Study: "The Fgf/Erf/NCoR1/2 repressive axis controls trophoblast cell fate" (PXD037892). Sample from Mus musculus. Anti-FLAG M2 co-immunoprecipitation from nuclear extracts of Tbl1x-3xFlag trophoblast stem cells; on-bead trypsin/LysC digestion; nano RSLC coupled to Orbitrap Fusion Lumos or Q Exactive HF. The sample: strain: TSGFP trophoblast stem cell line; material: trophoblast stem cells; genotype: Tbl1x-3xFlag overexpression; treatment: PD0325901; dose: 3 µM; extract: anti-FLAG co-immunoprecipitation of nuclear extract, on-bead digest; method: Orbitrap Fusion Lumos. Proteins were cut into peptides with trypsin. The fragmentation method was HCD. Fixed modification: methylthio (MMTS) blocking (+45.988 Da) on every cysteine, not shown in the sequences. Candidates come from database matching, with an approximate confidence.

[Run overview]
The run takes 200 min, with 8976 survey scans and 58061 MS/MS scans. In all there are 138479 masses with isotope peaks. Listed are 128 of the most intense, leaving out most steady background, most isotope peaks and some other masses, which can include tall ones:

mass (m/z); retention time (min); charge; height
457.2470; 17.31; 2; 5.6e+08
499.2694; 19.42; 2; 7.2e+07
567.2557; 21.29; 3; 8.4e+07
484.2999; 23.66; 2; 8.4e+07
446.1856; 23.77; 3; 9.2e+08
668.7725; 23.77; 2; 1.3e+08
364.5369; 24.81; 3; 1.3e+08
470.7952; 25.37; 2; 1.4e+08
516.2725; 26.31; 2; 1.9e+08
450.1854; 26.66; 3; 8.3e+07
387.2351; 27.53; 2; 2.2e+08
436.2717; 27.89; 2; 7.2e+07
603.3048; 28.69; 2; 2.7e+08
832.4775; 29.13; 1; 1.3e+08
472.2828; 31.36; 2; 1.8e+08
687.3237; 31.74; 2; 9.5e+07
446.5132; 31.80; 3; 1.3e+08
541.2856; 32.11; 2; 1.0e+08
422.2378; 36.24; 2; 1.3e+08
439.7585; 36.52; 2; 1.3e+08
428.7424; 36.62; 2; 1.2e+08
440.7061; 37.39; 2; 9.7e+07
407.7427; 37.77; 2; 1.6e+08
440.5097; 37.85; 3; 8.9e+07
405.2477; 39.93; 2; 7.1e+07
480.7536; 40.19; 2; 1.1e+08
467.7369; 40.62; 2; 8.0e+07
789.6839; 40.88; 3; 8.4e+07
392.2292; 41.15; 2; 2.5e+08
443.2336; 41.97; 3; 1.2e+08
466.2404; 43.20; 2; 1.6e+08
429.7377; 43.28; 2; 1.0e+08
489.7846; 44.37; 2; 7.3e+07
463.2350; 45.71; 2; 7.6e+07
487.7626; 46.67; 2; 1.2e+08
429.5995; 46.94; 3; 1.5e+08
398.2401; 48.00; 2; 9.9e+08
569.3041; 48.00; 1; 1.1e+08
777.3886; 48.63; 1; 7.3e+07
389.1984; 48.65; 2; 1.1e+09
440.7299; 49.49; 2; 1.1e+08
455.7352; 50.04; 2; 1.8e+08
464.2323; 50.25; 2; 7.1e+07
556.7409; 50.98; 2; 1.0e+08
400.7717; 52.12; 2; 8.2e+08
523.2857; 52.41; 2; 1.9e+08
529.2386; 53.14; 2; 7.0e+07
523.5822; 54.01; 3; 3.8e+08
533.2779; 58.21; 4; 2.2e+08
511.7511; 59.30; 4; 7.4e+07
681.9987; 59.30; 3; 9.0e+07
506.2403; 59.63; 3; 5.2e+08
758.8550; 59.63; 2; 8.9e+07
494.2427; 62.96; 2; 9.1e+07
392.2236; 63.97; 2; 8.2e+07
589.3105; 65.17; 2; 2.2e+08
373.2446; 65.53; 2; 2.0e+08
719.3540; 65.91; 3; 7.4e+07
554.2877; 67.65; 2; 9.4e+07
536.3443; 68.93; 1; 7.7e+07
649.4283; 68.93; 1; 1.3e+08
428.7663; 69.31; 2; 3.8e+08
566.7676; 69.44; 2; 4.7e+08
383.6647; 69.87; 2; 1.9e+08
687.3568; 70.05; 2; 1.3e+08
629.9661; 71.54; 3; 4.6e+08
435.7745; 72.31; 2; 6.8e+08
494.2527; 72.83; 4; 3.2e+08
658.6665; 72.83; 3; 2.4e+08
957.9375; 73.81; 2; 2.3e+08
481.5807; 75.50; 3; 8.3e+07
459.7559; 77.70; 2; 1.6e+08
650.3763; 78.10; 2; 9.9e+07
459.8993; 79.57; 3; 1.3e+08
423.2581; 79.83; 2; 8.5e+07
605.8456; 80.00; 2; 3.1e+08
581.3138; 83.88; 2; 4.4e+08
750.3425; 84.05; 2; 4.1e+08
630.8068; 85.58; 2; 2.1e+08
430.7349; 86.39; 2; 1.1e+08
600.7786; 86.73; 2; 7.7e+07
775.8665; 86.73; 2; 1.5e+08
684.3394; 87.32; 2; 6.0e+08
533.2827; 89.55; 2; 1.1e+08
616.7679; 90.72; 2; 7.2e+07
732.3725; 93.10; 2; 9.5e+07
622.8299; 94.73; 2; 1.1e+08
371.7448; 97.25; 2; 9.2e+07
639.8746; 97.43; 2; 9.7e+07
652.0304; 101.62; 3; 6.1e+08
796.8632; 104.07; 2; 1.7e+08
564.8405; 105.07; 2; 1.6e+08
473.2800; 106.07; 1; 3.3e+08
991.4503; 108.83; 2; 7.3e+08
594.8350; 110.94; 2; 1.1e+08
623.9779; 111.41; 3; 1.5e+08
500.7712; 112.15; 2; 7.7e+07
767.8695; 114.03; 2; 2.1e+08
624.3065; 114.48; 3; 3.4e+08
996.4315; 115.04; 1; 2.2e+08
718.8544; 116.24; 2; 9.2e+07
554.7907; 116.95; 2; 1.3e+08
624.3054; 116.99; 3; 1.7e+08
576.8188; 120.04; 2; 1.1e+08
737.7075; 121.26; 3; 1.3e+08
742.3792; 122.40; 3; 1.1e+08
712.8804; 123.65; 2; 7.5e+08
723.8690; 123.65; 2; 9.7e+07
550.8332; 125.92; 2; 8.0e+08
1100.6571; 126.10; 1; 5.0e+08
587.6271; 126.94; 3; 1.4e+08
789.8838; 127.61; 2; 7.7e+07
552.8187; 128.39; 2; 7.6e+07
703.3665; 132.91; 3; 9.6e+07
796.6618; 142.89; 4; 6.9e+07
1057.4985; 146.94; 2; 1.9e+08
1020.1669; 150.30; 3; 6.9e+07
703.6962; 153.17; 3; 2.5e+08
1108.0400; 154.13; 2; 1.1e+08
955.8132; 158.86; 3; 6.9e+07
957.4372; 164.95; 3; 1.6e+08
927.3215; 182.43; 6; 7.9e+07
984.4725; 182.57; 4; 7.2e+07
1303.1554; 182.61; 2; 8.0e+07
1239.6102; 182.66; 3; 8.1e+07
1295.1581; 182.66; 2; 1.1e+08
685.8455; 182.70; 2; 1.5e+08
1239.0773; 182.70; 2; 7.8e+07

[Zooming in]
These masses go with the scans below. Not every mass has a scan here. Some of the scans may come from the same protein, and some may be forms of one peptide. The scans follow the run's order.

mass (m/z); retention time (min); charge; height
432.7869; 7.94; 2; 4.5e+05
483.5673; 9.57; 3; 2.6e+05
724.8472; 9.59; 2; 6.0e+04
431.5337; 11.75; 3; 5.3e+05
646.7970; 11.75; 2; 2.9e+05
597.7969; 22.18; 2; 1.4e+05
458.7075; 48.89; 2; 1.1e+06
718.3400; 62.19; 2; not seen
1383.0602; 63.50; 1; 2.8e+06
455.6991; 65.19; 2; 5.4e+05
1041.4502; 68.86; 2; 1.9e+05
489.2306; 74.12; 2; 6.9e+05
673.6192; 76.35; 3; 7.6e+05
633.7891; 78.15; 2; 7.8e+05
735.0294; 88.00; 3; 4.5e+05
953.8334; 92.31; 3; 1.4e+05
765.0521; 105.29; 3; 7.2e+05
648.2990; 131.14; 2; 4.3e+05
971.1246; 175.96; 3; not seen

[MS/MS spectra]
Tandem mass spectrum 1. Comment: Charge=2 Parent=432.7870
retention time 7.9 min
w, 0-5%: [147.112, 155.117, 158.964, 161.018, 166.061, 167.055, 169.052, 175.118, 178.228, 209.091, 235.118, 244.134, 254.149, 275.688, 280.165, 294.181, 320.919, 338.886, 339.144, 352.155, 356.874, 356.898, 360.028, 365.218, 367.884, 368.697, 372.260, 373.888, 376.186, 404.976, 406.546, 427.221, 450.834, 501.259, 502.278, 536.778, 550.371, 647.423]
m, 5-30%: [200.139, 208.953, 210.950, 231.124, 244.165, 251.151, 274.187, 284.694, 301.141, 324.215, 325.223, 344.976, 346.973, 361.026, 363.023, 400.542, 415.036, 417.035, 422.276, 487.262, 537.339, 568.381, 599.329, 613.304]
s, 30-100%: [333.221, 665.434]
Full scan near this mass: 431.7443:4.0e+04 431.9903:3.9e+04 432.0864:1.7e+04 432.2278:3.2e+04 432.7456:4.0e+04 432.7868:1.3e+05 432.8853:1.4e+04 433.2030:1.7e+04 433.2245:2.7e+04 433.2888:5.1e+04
Ion assignments: [(147.112, "y1"), (244.165, "y2"), (372.260, "y3"), (568.381, "y5"), (284.694, "y5++"), (665.434, "y6"), (333.221, "y6++"), (200.139, "b2"), (280.165, "b3-NH3"), (294.181, "internal PPV"), (325.223, "internal PVK"), (422.276, "internal KPPV")]
Candidate peptides:
1. AKPPVKPK [0.95]
Protein: 182 kDa tankyrase-1-binding protein (Tnks1bp1, P58871)

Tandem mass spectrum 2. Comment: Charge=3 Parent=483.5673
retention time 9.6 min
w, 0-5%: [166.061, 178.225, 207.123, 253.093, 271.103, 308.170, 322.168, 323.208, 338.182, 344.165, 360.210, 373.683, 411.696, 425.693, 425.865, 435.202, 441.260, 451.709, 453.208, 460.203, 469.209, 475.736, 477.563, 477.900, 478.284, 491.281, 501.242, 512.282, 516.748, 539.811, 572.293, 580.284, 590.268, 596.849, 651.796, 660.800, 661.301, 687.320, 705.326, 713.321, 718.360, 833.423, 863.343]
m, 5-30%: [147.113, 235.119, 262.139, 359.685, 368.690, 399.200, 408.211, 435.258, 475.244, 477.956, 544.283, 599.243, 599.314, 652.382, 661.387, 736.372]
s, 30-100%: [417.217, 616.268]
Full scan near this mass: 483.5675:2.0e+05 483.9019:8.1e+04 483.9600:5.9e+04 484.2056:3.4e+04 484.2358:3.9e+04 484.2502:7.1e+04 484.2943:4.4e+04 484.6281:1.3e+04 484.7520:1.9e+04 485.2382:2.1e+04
Ion assignments: [(147.113, "y1"), (262.139, "y2"), (399.200, "y3"), (512.282, "y4"), (599.314, "y5"), (736.372, "y6"), (368.690, "y6++"), (833.423, "y7"), (417.217, "y7++"), (501.242, "b4"), (616.268, "b5"), (713.321, "b6"), (425.693, "b7++"), (469.209, "b8++"), (651.796, "b11++"), (718.360, "y6-H2O"), (359.685, "y6-H2O++"), (408.211, "y7-H2O++"), (599.243, "b5-NH3"), (460.203, "b8-H2O++"), (516.748, "b9-H2O++"), (477.563, "precursor-H2O+++"), (207.123, "internal PH-CO"), (235.119, "internal PH"), (253.093, "internal HD"), (338.182, "internal HSI"), (453.208, "internal SIHD"), (475.244, "internal HSIH"), (572.293, "internal PHSIH"), (687.320, "internal PHSIHD"), (477.900, "precursor-H2O+++ M+1")]
Candidate peptides:
1. RESQDPHSIHDK [0.99]
Protein: 182 kDa tankyrase-1-binding protein (Tnks1bp1, P58871)

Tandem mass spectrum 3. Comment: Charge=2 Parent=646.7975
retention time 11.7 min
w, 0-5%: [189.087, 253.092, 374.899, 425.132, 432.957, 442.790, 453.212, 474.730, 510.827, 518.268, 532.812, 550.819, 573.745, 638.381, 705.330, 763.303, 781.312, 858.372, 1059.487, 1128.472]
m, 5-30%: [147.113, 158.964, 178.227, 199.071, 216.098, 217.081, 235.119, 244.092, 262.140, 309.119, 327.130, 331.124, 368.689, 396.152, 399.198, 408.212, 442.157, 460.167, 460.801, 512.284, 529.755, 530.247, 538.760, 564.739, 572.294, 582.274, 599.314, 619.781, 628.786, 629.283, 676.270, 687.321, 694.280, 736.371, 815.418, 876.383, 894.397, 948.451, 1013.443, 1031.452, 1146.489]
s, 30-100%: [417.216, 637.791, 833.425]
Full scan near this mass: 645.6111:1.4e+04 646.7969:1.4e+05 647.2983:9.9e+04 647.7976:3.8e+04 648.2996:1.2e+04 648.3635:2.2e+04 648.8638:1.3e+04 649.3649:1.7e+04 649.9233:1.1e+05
Compared with scan 2, this peptide measures about 156.10 Da lighter. Recurring here: that scan's y2, y3, y4, y5, y6, y6++, y7 and y7++. Moved by the same mass, divided by the ion's charge: scan 2's b5 to 460.167 (b4 here), b11++ to 573.745 (b10++ here).
Ion assignments: [(147.113, "y1"), (262.140, "y2"), (399.198, "y3"), (512.284, "y4"), (599.314, "y5"), (736.371, "y6"), (368.689, "y6++"), (833.425, "y7"), (417.216, "y7++"), (948.451, "y8"), (474.730, "y8++"), (538.760, "y9++"), (582.274, "y10++"), (217.081, "b2"), (460.167, "b4"), (694.280, "b6"), (781.312, "b7"), (894.397, "b8"), (1031.452, "b9"), (1146.489, "b10"), (573.745, "b10++"), (815.418, "y7-H2O"), (408.212, "y7-H2O++"), (1059.487, "y9-NH3"), (529.755, "y9-H2O++"), (530.247, "y9-NH3++"), (199.071, "b2-H2O"), (327.130, "b3-H2O"), (442.157, "b4-H2O"), (676.270, "b6-H2O"), (763.303, "b7-H2O"), (876.383, "b8-H2O"), (1013.443, "b9-H2O"), (1128.472, "b10-H2O"), (564.739, "b10-H2O++"), (189.087, "a2"), (637.791, "precursor-H2O++"), (216.098, "internal SQ"), (235.119, "internal PH"), (244.092, "internal QD"), (253.092, "internal HD"), (331.124, "internal SQD"), (453.212, "internal SIHD"), (572.294, "internal PHSIH"), (687.321, "internal PHSIHD")]
Candidate peptides:
1. ESQDPHSIHDK [0.99]
Protein: 182 kDa tankyrase-1-binding protein (Tnks1bp1, P58871)

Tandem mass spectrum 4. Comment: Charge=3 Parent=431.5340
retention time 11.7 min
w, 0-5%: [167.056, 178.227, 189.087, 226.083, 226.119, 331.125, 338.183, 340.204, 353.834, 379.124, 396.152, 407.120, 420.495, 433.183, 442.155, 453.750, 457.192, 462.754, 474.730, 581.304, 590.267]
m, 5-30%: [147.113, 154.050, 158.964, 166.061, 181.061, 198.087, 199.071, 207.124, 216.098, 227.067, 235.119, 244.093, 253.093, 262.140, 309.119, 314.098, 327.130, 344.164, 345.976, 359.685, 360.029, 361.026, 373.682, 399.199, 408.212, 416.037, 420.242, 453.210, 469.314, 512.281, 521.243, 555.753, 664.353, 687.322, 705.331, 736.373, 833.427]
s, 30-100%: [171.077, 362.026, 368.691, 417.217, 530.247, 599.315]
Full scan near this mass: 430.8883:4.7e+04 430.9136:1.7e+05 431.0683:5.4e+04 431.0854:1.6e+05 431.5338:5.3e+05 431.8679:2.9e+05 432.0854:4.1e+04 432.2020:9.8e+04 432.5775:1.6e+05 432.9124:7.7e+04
The same neutral mass as scan 3, at another charge and at about the same time. The peaks in common include scan 3's y3, y4, y5, y6, y6++, y7, y7++ and y8++.
Ion assignments: [(147.113, "y1"), (262.140, "y2"), (399.199, "y3"), (512.281, "y4"), (599.315, "y5"), (736.373, "y6"), (368.691, "y6++"), (833.427, "y7"), (417.217, "y7++"), (474.730, "y8++"), (581.304, "y5-H2O"), (359.685, "y6-H2O++"), (408.212, "y7-H2O++"), (530.247, "y9-NH3++"), (199.071, "b2-H2O"), (327.130, "b3-H2O"), (442.155, "b4-H2O"), (189.087, "a2"), (198.087, "internal SQ-H2O"), (207.124, "internal PH-CO"), (216.098, "internal SQ"), (235.119, "internal PH"), (244.093, "internal QD"), (253.093, "internal HD"), (331.125, "internal SQD"), (338.183, "internal HSI"), (453.210, "internal SIHD"), (687.322, "internal PHSIHD")]
Candidate peptides:
1. ESQDPHSIHDK [0.99]
Protein: 182 kDa tankyrase-1-binding protein (Tnks1bp1, P58871)

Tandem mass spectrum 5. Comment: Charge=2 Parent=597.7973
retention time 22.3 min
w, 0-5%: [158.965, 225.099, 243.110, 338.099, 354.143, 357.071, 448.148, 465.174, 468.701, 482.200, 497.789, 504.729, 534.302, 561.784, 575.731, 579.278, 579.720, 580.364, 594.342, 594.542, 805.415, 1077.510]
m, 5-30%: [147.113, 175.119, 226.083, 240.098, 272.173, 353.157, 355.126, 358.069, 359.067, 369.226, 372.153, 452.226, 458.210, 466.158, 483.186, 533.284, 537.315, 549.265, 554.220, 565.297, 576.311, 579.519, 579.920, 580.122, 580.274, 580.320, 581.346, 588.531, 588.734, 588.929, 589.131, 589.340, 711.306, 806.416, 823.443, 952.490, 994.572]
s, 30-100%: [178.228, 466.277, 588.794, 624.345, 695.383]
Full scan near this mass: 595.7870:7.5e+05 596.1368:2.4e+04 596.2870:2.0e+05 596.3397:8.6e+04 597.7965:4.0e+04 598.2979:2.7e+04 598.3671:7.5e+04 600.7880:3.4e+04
Ion assignments: [(175.119, "y1"), (272.173, "y2"), (369.226, "y3"), (466.277, "y4"), (537.315, "y5"), (624.345, "y6"), (695.383, "y7"), (823.443, "y8"), (952.490, "y9"), (243.110, "b2"), (372.153, "b3"), (806.416, "y8-NH3"), (225.099, "b2-H2O"), (226.083, "b2-NH3"), (354.143, "b3-H2O"), (355.126, "b3-NH3"), (482.200, "b4-H2O"), (483.186, "b4-NH3"), (554.220, "b5-NH3"), (711.306, "b7-H2O"), (588.794, "precursor-H2O++")]
Candidate peptides:
1. QNEQASAPPPR [0.99]
Protein: 182 kDa tankyrase-1-binding protein (Tnks1bp1, P58871)

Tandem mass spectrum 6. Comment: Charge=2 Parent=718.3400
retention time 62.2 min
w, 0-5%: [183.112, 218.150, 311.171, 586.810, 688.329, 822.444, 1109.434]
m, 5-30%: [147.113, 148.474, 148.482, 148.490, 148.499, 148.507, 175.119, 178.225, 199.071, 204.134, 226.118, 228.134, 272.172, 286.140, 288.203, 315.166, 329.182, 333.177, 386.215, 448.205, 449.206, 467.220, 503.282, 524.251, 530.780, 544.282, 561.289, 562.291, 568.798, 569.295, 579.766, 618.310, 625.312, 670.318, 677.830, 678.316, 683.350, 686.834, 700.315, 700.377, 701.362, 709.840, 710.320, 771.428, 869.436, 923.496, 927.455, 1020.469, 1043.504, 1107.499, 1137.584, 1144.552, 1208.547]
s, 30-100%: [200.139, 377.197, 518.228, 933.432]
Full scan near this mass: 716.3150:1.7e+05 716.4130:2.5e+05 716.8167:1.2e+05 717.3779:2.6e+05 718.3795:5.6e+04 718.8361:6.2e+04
Ion assignments: [(147.113, "y1"), (218.150, "y2"), (503.282, "y5"), (618.310, "y6"), (933.432, "y9"), (467.220, "y9++"), (1020.469, "y10"), (1107.499, "y11"), (1208.547, "y12"), (228.134, "b2"), (329.182, "b3"), (869.436, "y9-CH4SO"), (1043.504, "y11-CH4SO"), (1144.552, "y12-CH4SO"), (311.171, "b3-H2O"), (200.139, "a2"), (286.140, "internal GDL")]
Candidate peptides:
1. NLTSSPAM[+15.9949]N[+0.9840]GDLAK [0.95]
Protein: 182 kDa tankyrase-1-binding protein (Tnks1bp1, P58871)

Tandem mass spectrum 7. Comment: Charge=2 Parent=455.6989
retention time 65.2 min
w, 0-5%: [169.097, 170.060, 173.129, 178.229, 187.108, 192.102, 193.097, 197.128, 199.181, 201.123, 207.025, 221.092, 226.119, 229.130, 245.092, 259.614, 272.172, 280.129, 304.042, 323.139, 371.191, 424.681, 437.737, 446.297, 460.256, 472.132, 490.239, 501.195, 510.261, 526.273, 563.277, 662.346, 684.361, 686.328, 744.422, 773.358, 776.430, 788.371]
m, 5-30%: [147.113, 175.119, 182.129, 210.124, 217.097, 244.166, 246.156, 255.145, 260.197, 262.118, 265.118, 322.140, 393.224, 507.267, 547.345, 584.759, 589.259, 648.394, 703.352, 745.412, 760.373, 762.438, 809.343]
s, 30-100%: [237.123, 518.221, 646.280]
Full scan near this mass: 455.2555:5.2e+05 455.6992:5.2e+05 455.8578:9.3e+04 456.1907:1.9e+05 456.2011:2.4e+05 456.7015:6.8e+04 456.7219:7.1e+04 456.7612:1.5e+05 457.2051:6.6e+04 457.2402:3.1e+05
Ion assignments: [(175.119, "y1"), (272.172, "y2"), (518.221, "y4"), (259.614, "y4++"), (589.259, "y5"), (646.280, "y6"), (809.343, "y7"), (265.118, "b2"), (322.140, "b3"), (255.145, "y2-NH3"), (501.195, "y4-NH3"), (237.123, "a2"), (169.097, "internal AP"), (193.097, "internal YG-CO"), (221.092, "internal YG"), (226.119, "internal GAP")]
Candidate peptides:
1. TYGAPCPR [0.99]
Protein: 182 kDa tankyrase-1-binding protein (Tnks1bp1, P58871)

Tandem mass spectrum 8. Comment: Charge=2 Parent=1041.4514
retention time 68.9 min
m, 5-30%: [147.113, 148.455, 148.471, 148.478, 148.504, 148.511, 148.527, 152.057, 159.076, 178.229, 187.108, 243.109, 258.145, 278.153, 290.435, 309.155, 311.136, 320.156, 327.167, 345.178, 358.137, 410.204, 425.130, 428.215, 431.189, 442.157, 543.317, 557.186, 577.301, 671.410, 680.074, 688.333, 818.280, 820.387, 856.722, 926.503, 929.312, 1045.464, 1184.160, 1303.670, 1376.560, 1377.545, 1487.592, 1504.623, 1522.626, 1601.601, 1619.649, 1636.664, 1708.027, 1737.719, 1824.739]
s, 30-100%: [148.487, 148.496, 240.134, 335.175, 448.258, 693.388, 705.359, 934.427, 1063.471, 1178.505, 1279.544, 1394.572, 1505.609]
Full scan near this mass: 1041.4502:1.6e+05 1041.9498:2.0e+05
Ion assignments: [(147.113, "y1"), (278.153, "y2"), (335.175, "y3"), (448.258, "y4"), (577.301, "y5"), (705.359, "y6"), (820.387, "y7"), (934.427, "y8"), (1063.471, "y9"), (1178.505, "y10"), (1279.544, "y11"), (1394.572, "y12"), (1522.626, "y13"), (1636.664, "y14"), (1737.719, "y15"), (1824.739, "y16"), (159.076, "b2"), (258.145, "b3"), (345.178, "b4"), (688.333, "b7"), (1377.545, "b13"), (1505.609, "b14"), (1045.464, "y9-H2O"), (1376.560, "y12-H2O"), (1504.623, "y13-H2O"), (1619.649, "y14-NH3"), (240.134, "b3-H2O"), (327.167, "b4-H2O"), (428.215, "b5-H2O"), (1487.592, "b14-H2O"), (187.108, "internal SV"), (243.109, "internal NQ"), (358.137, "internal NQD"), (431.189, "internal STNQ")]
Candidate peptides:
1. ASVSTNQDTDENDQELGMK [0.99]
Protein: 182 kDa tankyrase-1-binding protein (Tnks1bp1, P58871)

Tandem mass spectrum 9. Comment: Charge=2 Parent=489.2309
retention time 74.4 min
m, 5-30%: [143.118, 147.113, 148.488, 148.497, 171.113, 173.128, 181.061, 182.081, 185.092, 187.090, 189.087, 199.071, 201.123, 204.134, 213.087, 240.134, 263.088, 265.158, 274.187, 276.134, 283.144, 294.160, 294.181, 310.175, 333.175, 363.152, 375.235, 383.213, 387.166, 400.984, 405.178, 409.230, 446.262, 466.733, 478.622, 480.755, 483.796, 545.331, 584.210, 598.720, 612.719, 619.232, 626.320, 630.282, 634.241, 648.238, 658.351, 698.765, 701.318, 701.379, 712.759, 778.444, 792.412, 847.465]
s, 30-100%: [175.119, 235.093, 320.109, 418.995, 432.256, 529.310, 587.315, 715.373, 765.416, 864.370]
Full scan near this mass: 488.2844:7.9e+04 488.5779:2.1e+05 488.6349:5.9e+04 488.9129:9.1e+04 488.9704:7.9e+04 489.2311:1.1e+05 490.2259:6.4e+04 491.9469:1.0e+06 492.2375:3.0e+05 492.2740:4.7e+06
Ion assignments: [(175.119, "y1"), (274.187, "y2"), (587.315, "y5"), (294.160, "y5++"), (658.351, "y6"), (715.373, "y7"), (864.370, "y8"), (263.088, "b2"), (320.109, "b3"), (235.093, "a2")]
Candidate peptides:
1. LCGAPSEVR [0.99]
Protein: 182 kDa tankyrase-1-binding protein (Tnks1bp1, P58871)

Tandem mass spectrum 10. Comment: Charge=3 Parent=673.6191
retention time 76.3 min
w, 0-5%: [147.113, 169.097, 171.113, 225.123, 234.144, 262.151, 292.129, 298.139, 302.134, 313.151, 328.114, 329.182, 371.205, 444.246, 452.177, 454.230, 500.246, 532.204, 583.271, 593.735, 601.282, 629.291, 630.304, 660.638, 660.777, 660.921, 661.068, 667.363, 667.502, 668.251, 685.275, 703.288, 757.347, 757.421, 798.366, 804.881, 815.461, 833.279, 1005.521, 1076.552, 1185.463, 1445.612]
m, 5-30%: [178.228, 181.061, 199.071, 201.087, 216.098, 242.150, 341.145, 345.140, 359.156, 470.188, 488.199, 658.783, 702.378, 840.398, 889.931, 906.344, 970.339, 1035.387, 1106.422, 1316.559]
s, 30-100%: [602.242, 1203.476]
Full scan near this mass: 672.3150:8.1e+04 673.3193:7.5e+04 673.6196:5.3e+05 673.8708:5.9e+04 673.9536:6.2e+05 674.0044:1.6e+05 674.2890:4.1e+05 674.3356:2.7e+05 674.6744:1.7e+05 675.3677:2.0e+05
Ion assignments: [(147.113, "y1"), (234.144, "y2"), (371.205, "y3"), (500.246, "y4"), (629.291, "y5"), (757.347, "y6"), (906.344, "y7"), (1035.387, "y8"), (1106.422, "y9"), (1203.476, "y10"), (602.242, "y10++"), (1316.559, "y11"), (658.783, "y11++"), (1445.612, "y12"), (216.098, "b2"), (345.140, "b3"), (703.288, "b7"), (1185.463, "y10-H2O"), (199.071, "b2-NH3"), (328.114, "b3-NH3"), (685.275, "b7-H2O"), (798.366, "b8-H2O"), (169.097, "internal PA"), (201.087, "internal AE"), (298.139, "internal PAE"), (302.134, "internal TAE"), (359.156, "internal EGTA")]
Candidate peptides:
1. SQEGTAEIPAECQEEHSK [0.99]
Protein: 182 kDa tankyrase-1-binding protein (Tnks1bp1, P58871)

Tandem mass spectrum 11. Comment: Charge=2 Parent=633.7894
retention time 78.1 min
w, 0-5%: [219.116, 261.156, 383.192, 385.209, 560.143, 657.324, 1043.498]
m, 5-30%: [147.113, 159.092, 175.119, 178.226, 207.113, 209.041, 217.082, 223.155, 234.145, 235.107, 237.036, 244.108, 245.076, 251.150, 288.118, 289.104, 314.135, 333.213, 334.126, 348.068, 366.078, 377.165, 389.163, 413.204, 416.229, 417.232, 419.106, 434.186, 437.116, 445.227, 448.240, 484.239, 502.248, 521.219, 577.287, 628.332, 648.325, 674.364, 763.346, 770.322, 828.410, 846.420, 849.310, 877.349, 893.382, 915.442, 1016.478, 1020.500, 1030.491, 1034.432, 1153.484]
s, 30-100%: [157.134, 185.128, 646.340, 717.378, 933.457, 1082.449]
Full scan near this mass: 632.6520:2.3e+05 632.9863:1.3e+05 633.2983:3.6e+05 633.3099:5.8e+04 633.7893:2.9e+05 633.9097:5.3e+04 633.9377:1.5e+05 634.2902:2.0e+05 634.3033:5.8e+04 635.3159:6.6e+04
Ion assignments: [(147.113, "y1"), (234.145, "y2"), (333.213, "y3"), (448.240, "y4"), (646.340, "y6"), (717.378, "y7"), (846.420, "y8"), (933.457, "y9"), (1082.449, "y10"), (1153.484, "y11"), (185.128, "b2"), (334.126, "b3"), (628.332, "y6-H2O"), (828.410, "y8-H2O"), (915.442, "y9-H2O"), (157.134, "a2"), (209.041, "internal CS-CO"), (217.082, "internal SE"), (237.036, "internal CS"), (288.118, "internal SEA"), (314.135, "internal PTD"), (348.068, "internal CSE-H2O"), (366.078, "internal CSE"), (413.204, "internal PTDV"), (437.116, "internal ACSE")]
Candidate peptides:
1. LACSEAPTDVSK [0.99]
Protein: 182 kDa tankyrase-1-binding protein (Tnks1bp1, P58871)

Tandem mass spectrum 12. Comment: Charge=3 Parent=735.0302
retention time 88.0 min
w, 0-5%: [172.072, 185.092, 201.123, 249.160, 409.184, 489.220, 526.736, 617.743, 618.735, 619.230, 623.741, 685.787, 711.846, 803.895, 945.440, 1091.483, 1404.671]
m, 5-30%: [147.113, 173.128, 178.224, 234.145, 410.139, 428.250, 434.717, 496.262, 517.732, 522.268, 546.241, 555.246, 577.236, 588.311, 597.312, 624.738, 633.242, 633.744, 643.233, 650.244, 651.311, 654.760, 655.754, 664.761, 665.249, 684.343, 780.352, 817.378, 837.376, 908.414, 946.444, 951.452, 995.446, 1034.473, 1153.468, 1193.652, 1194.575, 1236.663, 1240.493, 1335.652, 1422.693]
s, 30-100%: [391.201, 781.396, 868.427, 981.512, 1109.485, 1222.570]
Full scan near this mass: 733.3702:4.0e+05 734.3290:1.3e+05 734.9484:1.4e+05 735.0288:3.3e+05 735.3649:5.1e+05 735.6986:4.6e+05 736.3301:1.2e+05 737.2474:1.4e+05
Ion assignments: [(496.262, "y4"), (597.312, "y5"), (684.343, "y6"), (781.396, "y7"), (391.201, "y7++"), (868.427, "y8"), (434.717, "y8++"), (981.512, "y9"), (409.184, "b4"), (522.268, "b5"), (651.311, "b6"), (780.352, "b7"), (837.376, "b8"), (908.414, "b9"), (995.446, "b10"), (526.736, "b11++"), (1109.485, "b12"), (555.246, "b12++"), (1222.570, "b13"), (1335.652, "b14"), (1422.693, "b15"), (711.846, "b15++"), (803.895, "b17++"), (489.220, "b10-H2O++"), (517.732, "b11-H2O++"), (1091.483, "b12-H2O"), (546.241, "b12-H2O++"), (1404.671, "b15-H2O"), (1194.575, "a13"), (173.128, "internal LS-CO"), (185.092, "internal SP"), (201.123, "internal LS")]
Candidate peptides:
1. DVGHLEEGASGGLLSPSTPHSR [0.99]
Protein: 182 kDa tankyrase-1-binding protein (Tnks1bp1, P58871)

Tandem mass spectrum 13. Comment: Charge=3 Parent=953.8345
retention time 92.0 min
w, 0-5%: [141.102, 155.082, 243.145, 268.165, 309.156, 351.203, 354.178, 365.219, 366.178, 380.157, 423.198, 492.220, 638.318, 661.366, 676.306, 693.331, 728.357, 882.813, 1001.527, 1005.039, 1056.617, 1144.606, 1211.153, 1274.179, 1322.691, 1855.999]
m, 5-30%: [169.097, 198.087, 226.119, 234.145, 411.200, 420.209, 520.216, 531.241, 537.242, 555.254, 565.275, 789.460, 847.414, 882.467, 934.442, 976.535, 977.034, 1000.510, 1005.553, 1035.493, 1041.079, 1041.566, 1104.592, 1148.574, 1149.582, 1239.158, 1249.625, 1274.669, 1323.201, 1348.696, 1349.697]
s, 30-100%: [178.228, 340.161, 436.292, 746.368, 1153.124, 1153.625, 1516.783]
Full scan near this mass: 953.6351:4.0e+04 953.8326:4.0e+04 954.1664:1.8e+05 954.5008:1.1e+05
Ion assignments: [(234.145, "y2"), (420.209, "y4"), (746.368, "y7"), (847.414, "y8"), (934.442, "y9"), (1035.493, "y10"), (1148.574, "y11"), (1249.625, "y12"), (1348.696, "y13"), (1516.783, "y15"), (976.535, "y19++"), (1005.039, "y20++"), (1104.592, "y23++"), (1153.124, "y24++"), (1274.179, "y27++"), (1322.691, "y28++"), (555.254, "b7"), (531.241, "y5-NH3"), (728.357, "y7-H2O"), (1144.606, "y24-NH3++"), (1349.697, "y29-NH3++"), (198.087, "b3-H2O"), (366.178, "b5-H2O"), (423.198, "b6-H2O"), (537.242, "b7-H2O"), (141.102, "internal AP-CO"), (155.082, "internal PG"), (169.097, "internal AP"), (226.119, "internal PAG"), (268.165, "internal PAV"), (340.161, "internal PAGN"), (354.178, "internal PGAAG"), (365.219, "internal GPPL"), (436.292, "internal PPLK"), (977.034, "y19++ M+1"), (1149.582, "y11 M+1"), (1323.201, "y28++ M+1")]
Candidate peptides:
1. GSAPAGNPGAAGPPLKPAVTLTSTPTQGESK [0.99]
Protein: Chromodomain-helicase-DNA-binding protein 8 (Chd8, Q09XV5)

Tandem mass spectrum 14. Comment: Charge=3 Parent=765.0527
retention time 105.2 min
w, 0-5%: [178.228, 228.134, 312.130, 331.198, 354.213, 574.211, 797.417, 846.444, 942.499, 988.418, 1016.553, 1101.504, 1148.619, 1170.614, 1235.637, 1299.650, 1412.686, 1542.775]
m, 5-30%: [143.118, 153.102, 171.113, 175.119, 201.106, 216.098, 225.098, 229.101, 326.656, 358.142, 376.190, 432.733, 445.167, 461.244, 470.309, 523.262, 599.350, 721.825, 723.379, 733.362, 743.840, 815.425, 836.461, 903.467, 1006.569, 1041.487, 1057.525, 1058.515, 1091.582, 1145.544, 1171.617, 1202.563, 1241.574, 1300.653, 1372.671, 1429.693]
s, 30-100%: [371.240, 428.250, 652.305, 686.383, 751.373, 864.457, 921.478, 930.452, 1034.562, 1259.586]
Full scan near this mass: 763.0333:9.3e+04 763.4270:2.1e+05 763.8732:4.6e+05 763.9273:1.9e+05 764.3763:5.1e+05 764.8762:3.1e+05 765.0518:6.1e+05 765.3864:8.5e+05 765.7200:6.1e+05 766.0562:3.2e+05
Ion assignments: [(175.119, "y1"), (371.240, "y3"), (470.309, "y4"), (599.350, "y5"), (686.383, "y6"), (815.425, "y7"), (930.452, "y8"), (1058.515, "y9"), (1145.544, "y10"), (1202.563, "y11"), (1259.586, "y12"), (1372.671, "y13"), (1429.693, "y14"), (1542.775, "y15"), (225.098, "b2"), (523.262, "b5"), (652.305, "b6"), (326.656, "b6++"), (751.373, "b7"), (376.190, "b7++"), (864.457, "b8"), (432.733, "b8++"), (921.478, "b9"), (461.244, "b9++"), (1034.562, "b10"), (1091.582, "b11"), (1235.637, "b13"), (354.213, "y3-NH3"), (797.417, "y7-H2O"), (1041.487, "y9-NH3"), (1241.574, "y12-H2O"), (733.362, "b7-H2O"), (846.444, "b8-H2O"), (903.467, "b9-H2O"), (1016.553, "b10-H2O"), (723.379, "a7"), (836.461, "a8"), (1006.569, "a10"), (143.118, "internal LG-CO"), (171.113, "internal LG"), (216.098, "internal SQ"), (228.134, "internal GIG")]
Candidate peptides:
1. HSLGQEVIGIGGSQDESEVPVR [0.99]
Protein: 182 kDa tankyrase-1-binding protein (Tnks1bp1, P58871)

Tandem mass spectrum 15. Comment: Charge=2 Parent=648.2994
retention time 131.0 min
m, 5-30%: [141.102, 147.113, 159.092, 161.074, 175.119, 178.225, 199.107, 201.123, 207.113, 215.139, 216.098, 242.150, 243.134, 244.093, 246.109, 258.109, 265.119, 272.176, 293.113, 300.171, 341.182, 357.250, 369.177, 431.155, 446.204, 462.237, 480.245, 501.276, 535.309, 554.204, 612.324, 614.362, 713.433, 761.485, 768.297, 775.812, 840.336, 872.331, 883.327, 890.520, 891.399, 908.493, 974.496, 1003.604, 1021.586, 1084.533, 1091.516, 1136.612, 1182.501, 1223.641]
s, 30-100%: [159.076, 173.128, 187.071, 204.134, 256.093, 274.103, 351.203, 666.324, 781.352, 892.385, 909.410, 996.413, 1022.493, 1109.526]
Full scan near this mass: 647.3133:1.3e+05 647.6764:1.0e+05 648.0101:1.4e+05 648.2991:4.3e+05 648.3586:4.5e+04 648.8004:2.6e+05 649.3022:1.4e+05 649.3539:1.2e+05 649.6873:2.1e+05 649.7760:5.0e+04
Ion assignments: [(147.113, "y1"), (204.134, "y2"), (351.203, "y3"), (480.245, "y4"), (666.324, "y5"), (781.352, "y6"), (909.410, "y7"), (1022.493, "y8"), (1109.526, "y9"), (187.071, "b2"), (274.103, "b3"), (462.237, "y4-H2O"), (891.399, "y7-H2O"), (892.385, "y7-NH3"), (446.204, "y7-H2O++"), (1091.516, "y9-H2O"), (256.093, "b3-H2O"), (369.177, "b4-H2O"), (159.076, "a2"), (246.109, "a3"), (173.128, "internal SL-CO"), (201.123, "internal SL"), (216.098, "internal QD-CO"), (242.150, "internal LQ"), (244.093, "internal QD"), (431.155, "internal DWE"), (159.092, "W immonium")]
Candidate peptides:
1. DASLQDWEFGK [0.99]
Protein: 182 kDa tankyrase-1-binding protein (Tnks1bp1, P58871)

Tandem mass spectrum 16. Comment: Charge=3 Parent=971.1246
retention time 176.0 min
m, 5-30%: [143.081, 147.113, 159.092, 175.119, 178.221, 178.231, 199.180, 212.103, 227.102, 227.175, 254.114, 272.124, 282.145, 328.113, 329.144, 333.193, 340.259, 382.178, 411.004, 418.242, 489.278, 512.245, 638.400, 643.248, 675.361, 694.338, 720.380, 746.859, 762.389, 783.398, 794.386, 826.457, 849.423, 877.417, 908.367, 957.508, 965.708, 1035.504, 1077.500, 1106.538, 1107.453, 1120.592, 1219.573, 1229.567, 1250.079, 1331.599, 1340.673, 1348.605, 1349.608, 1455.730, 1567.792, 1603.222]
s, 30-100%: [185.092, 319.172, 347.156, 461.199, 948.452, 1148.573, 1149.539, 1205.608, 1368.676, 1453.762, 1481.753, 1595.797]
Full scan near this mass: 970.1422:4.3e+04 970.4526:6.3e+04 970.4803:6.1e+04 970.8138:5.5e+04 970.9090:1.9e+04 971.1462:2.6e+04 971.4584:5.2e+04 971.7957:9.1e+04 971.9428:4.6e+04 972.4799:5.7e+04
Ion assignments: [(175.119, "y1"), (319.172, "y3"), (418.242, "y4"), (489.278, "y5"), (675.361, "y6"), (762.389, "y7"), (877.417, "y8"), (948.452, "y9"), (1077.500, "y10"), (1219.573, "y12"), (1348.605, "y13"), (1250.079, "y25++"), (694.338, "b7"), (1205.608, "b12"), (1331.599, "y13-NH3"), (254.114, "internal EAA-H2O"), (272.124, "internal EAA"), (282.145, "internal SPP"), (159.092, "W immonium"), (1349.608, "y13 M+1")]
Candidate peptides:
1. LDSPPPSPITEASEAAEAAEADSWAVSGR [0.99]
Protein: 182 kDa tankyrase-1-binding protein (Tnks1bp1, P58871)

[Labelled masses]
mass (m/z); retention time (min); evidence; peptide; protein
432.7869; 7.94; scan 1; AKPPVKPK; Tnks1bp1
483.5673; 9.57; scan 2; RESQDPHSIHDK; Tnks1bp1
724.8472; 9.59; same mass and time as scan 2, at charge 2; RESQDPHSIHDK; Tnks1bp1
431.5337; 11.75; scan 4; ESQDPHSIHDK; Tnks1bp1
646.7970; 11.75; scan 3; ESQDPHSIHDK; Tnks1bp1
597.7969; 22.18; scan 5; QNEQASAPPPR; Tnks1bp1
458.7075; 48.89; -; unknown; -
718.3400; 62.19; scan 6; NLTSSPAM[+15.9949]N[+0.9840]GDLAK; Tnks1bp1
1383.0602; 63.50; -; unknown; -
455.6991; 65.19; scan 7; TYGAPCPR; Tnks1bp1
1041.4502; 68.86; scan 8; ASVSTNQDTDENDQELGMK; Tnks1bp1
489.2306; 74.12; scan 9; LCGAPSEVR; Tnks1bp1
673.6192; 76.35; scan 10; SQEGTAEIPAECQEEHSK; Tnks1bp1
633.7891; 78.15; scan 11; LACSEAPTDVSK; Tnks1bp1
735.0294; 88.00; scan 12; DVGHLEEGASGGLLSPSTPHSR; Tnks1bp1
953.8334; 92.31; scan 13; GSAPAGNPGAAGPPLKPAVTLTSTPTQGESK; Chd8
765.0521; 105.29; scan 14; HSLGQEVIGIGGSQDESEVPVR; Tnks1bp1
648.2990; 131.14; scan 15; DASLQDWEFGK; Tnks1bp1
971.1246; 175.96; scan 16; LDSPPPSPITEASEAAEAAEADSWAVSGR; Tnks1bp1

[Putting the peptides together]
- Scans 1, 2, 3, 4, 5, 6, 7, 8, 9, 10, 11, 12, 14, 15 and 16: 14 peptides of 182 kDa tankyrase-1-binding protein (Tnks1bp1, P58871). These scans cover residues 36-43, 201-208, 220-237, 243-268, 494-522, 795-816, 843-854, 874-884, 886-904, 1008-1029, 1345-1353 and 1523-1533 of its 1720 residues.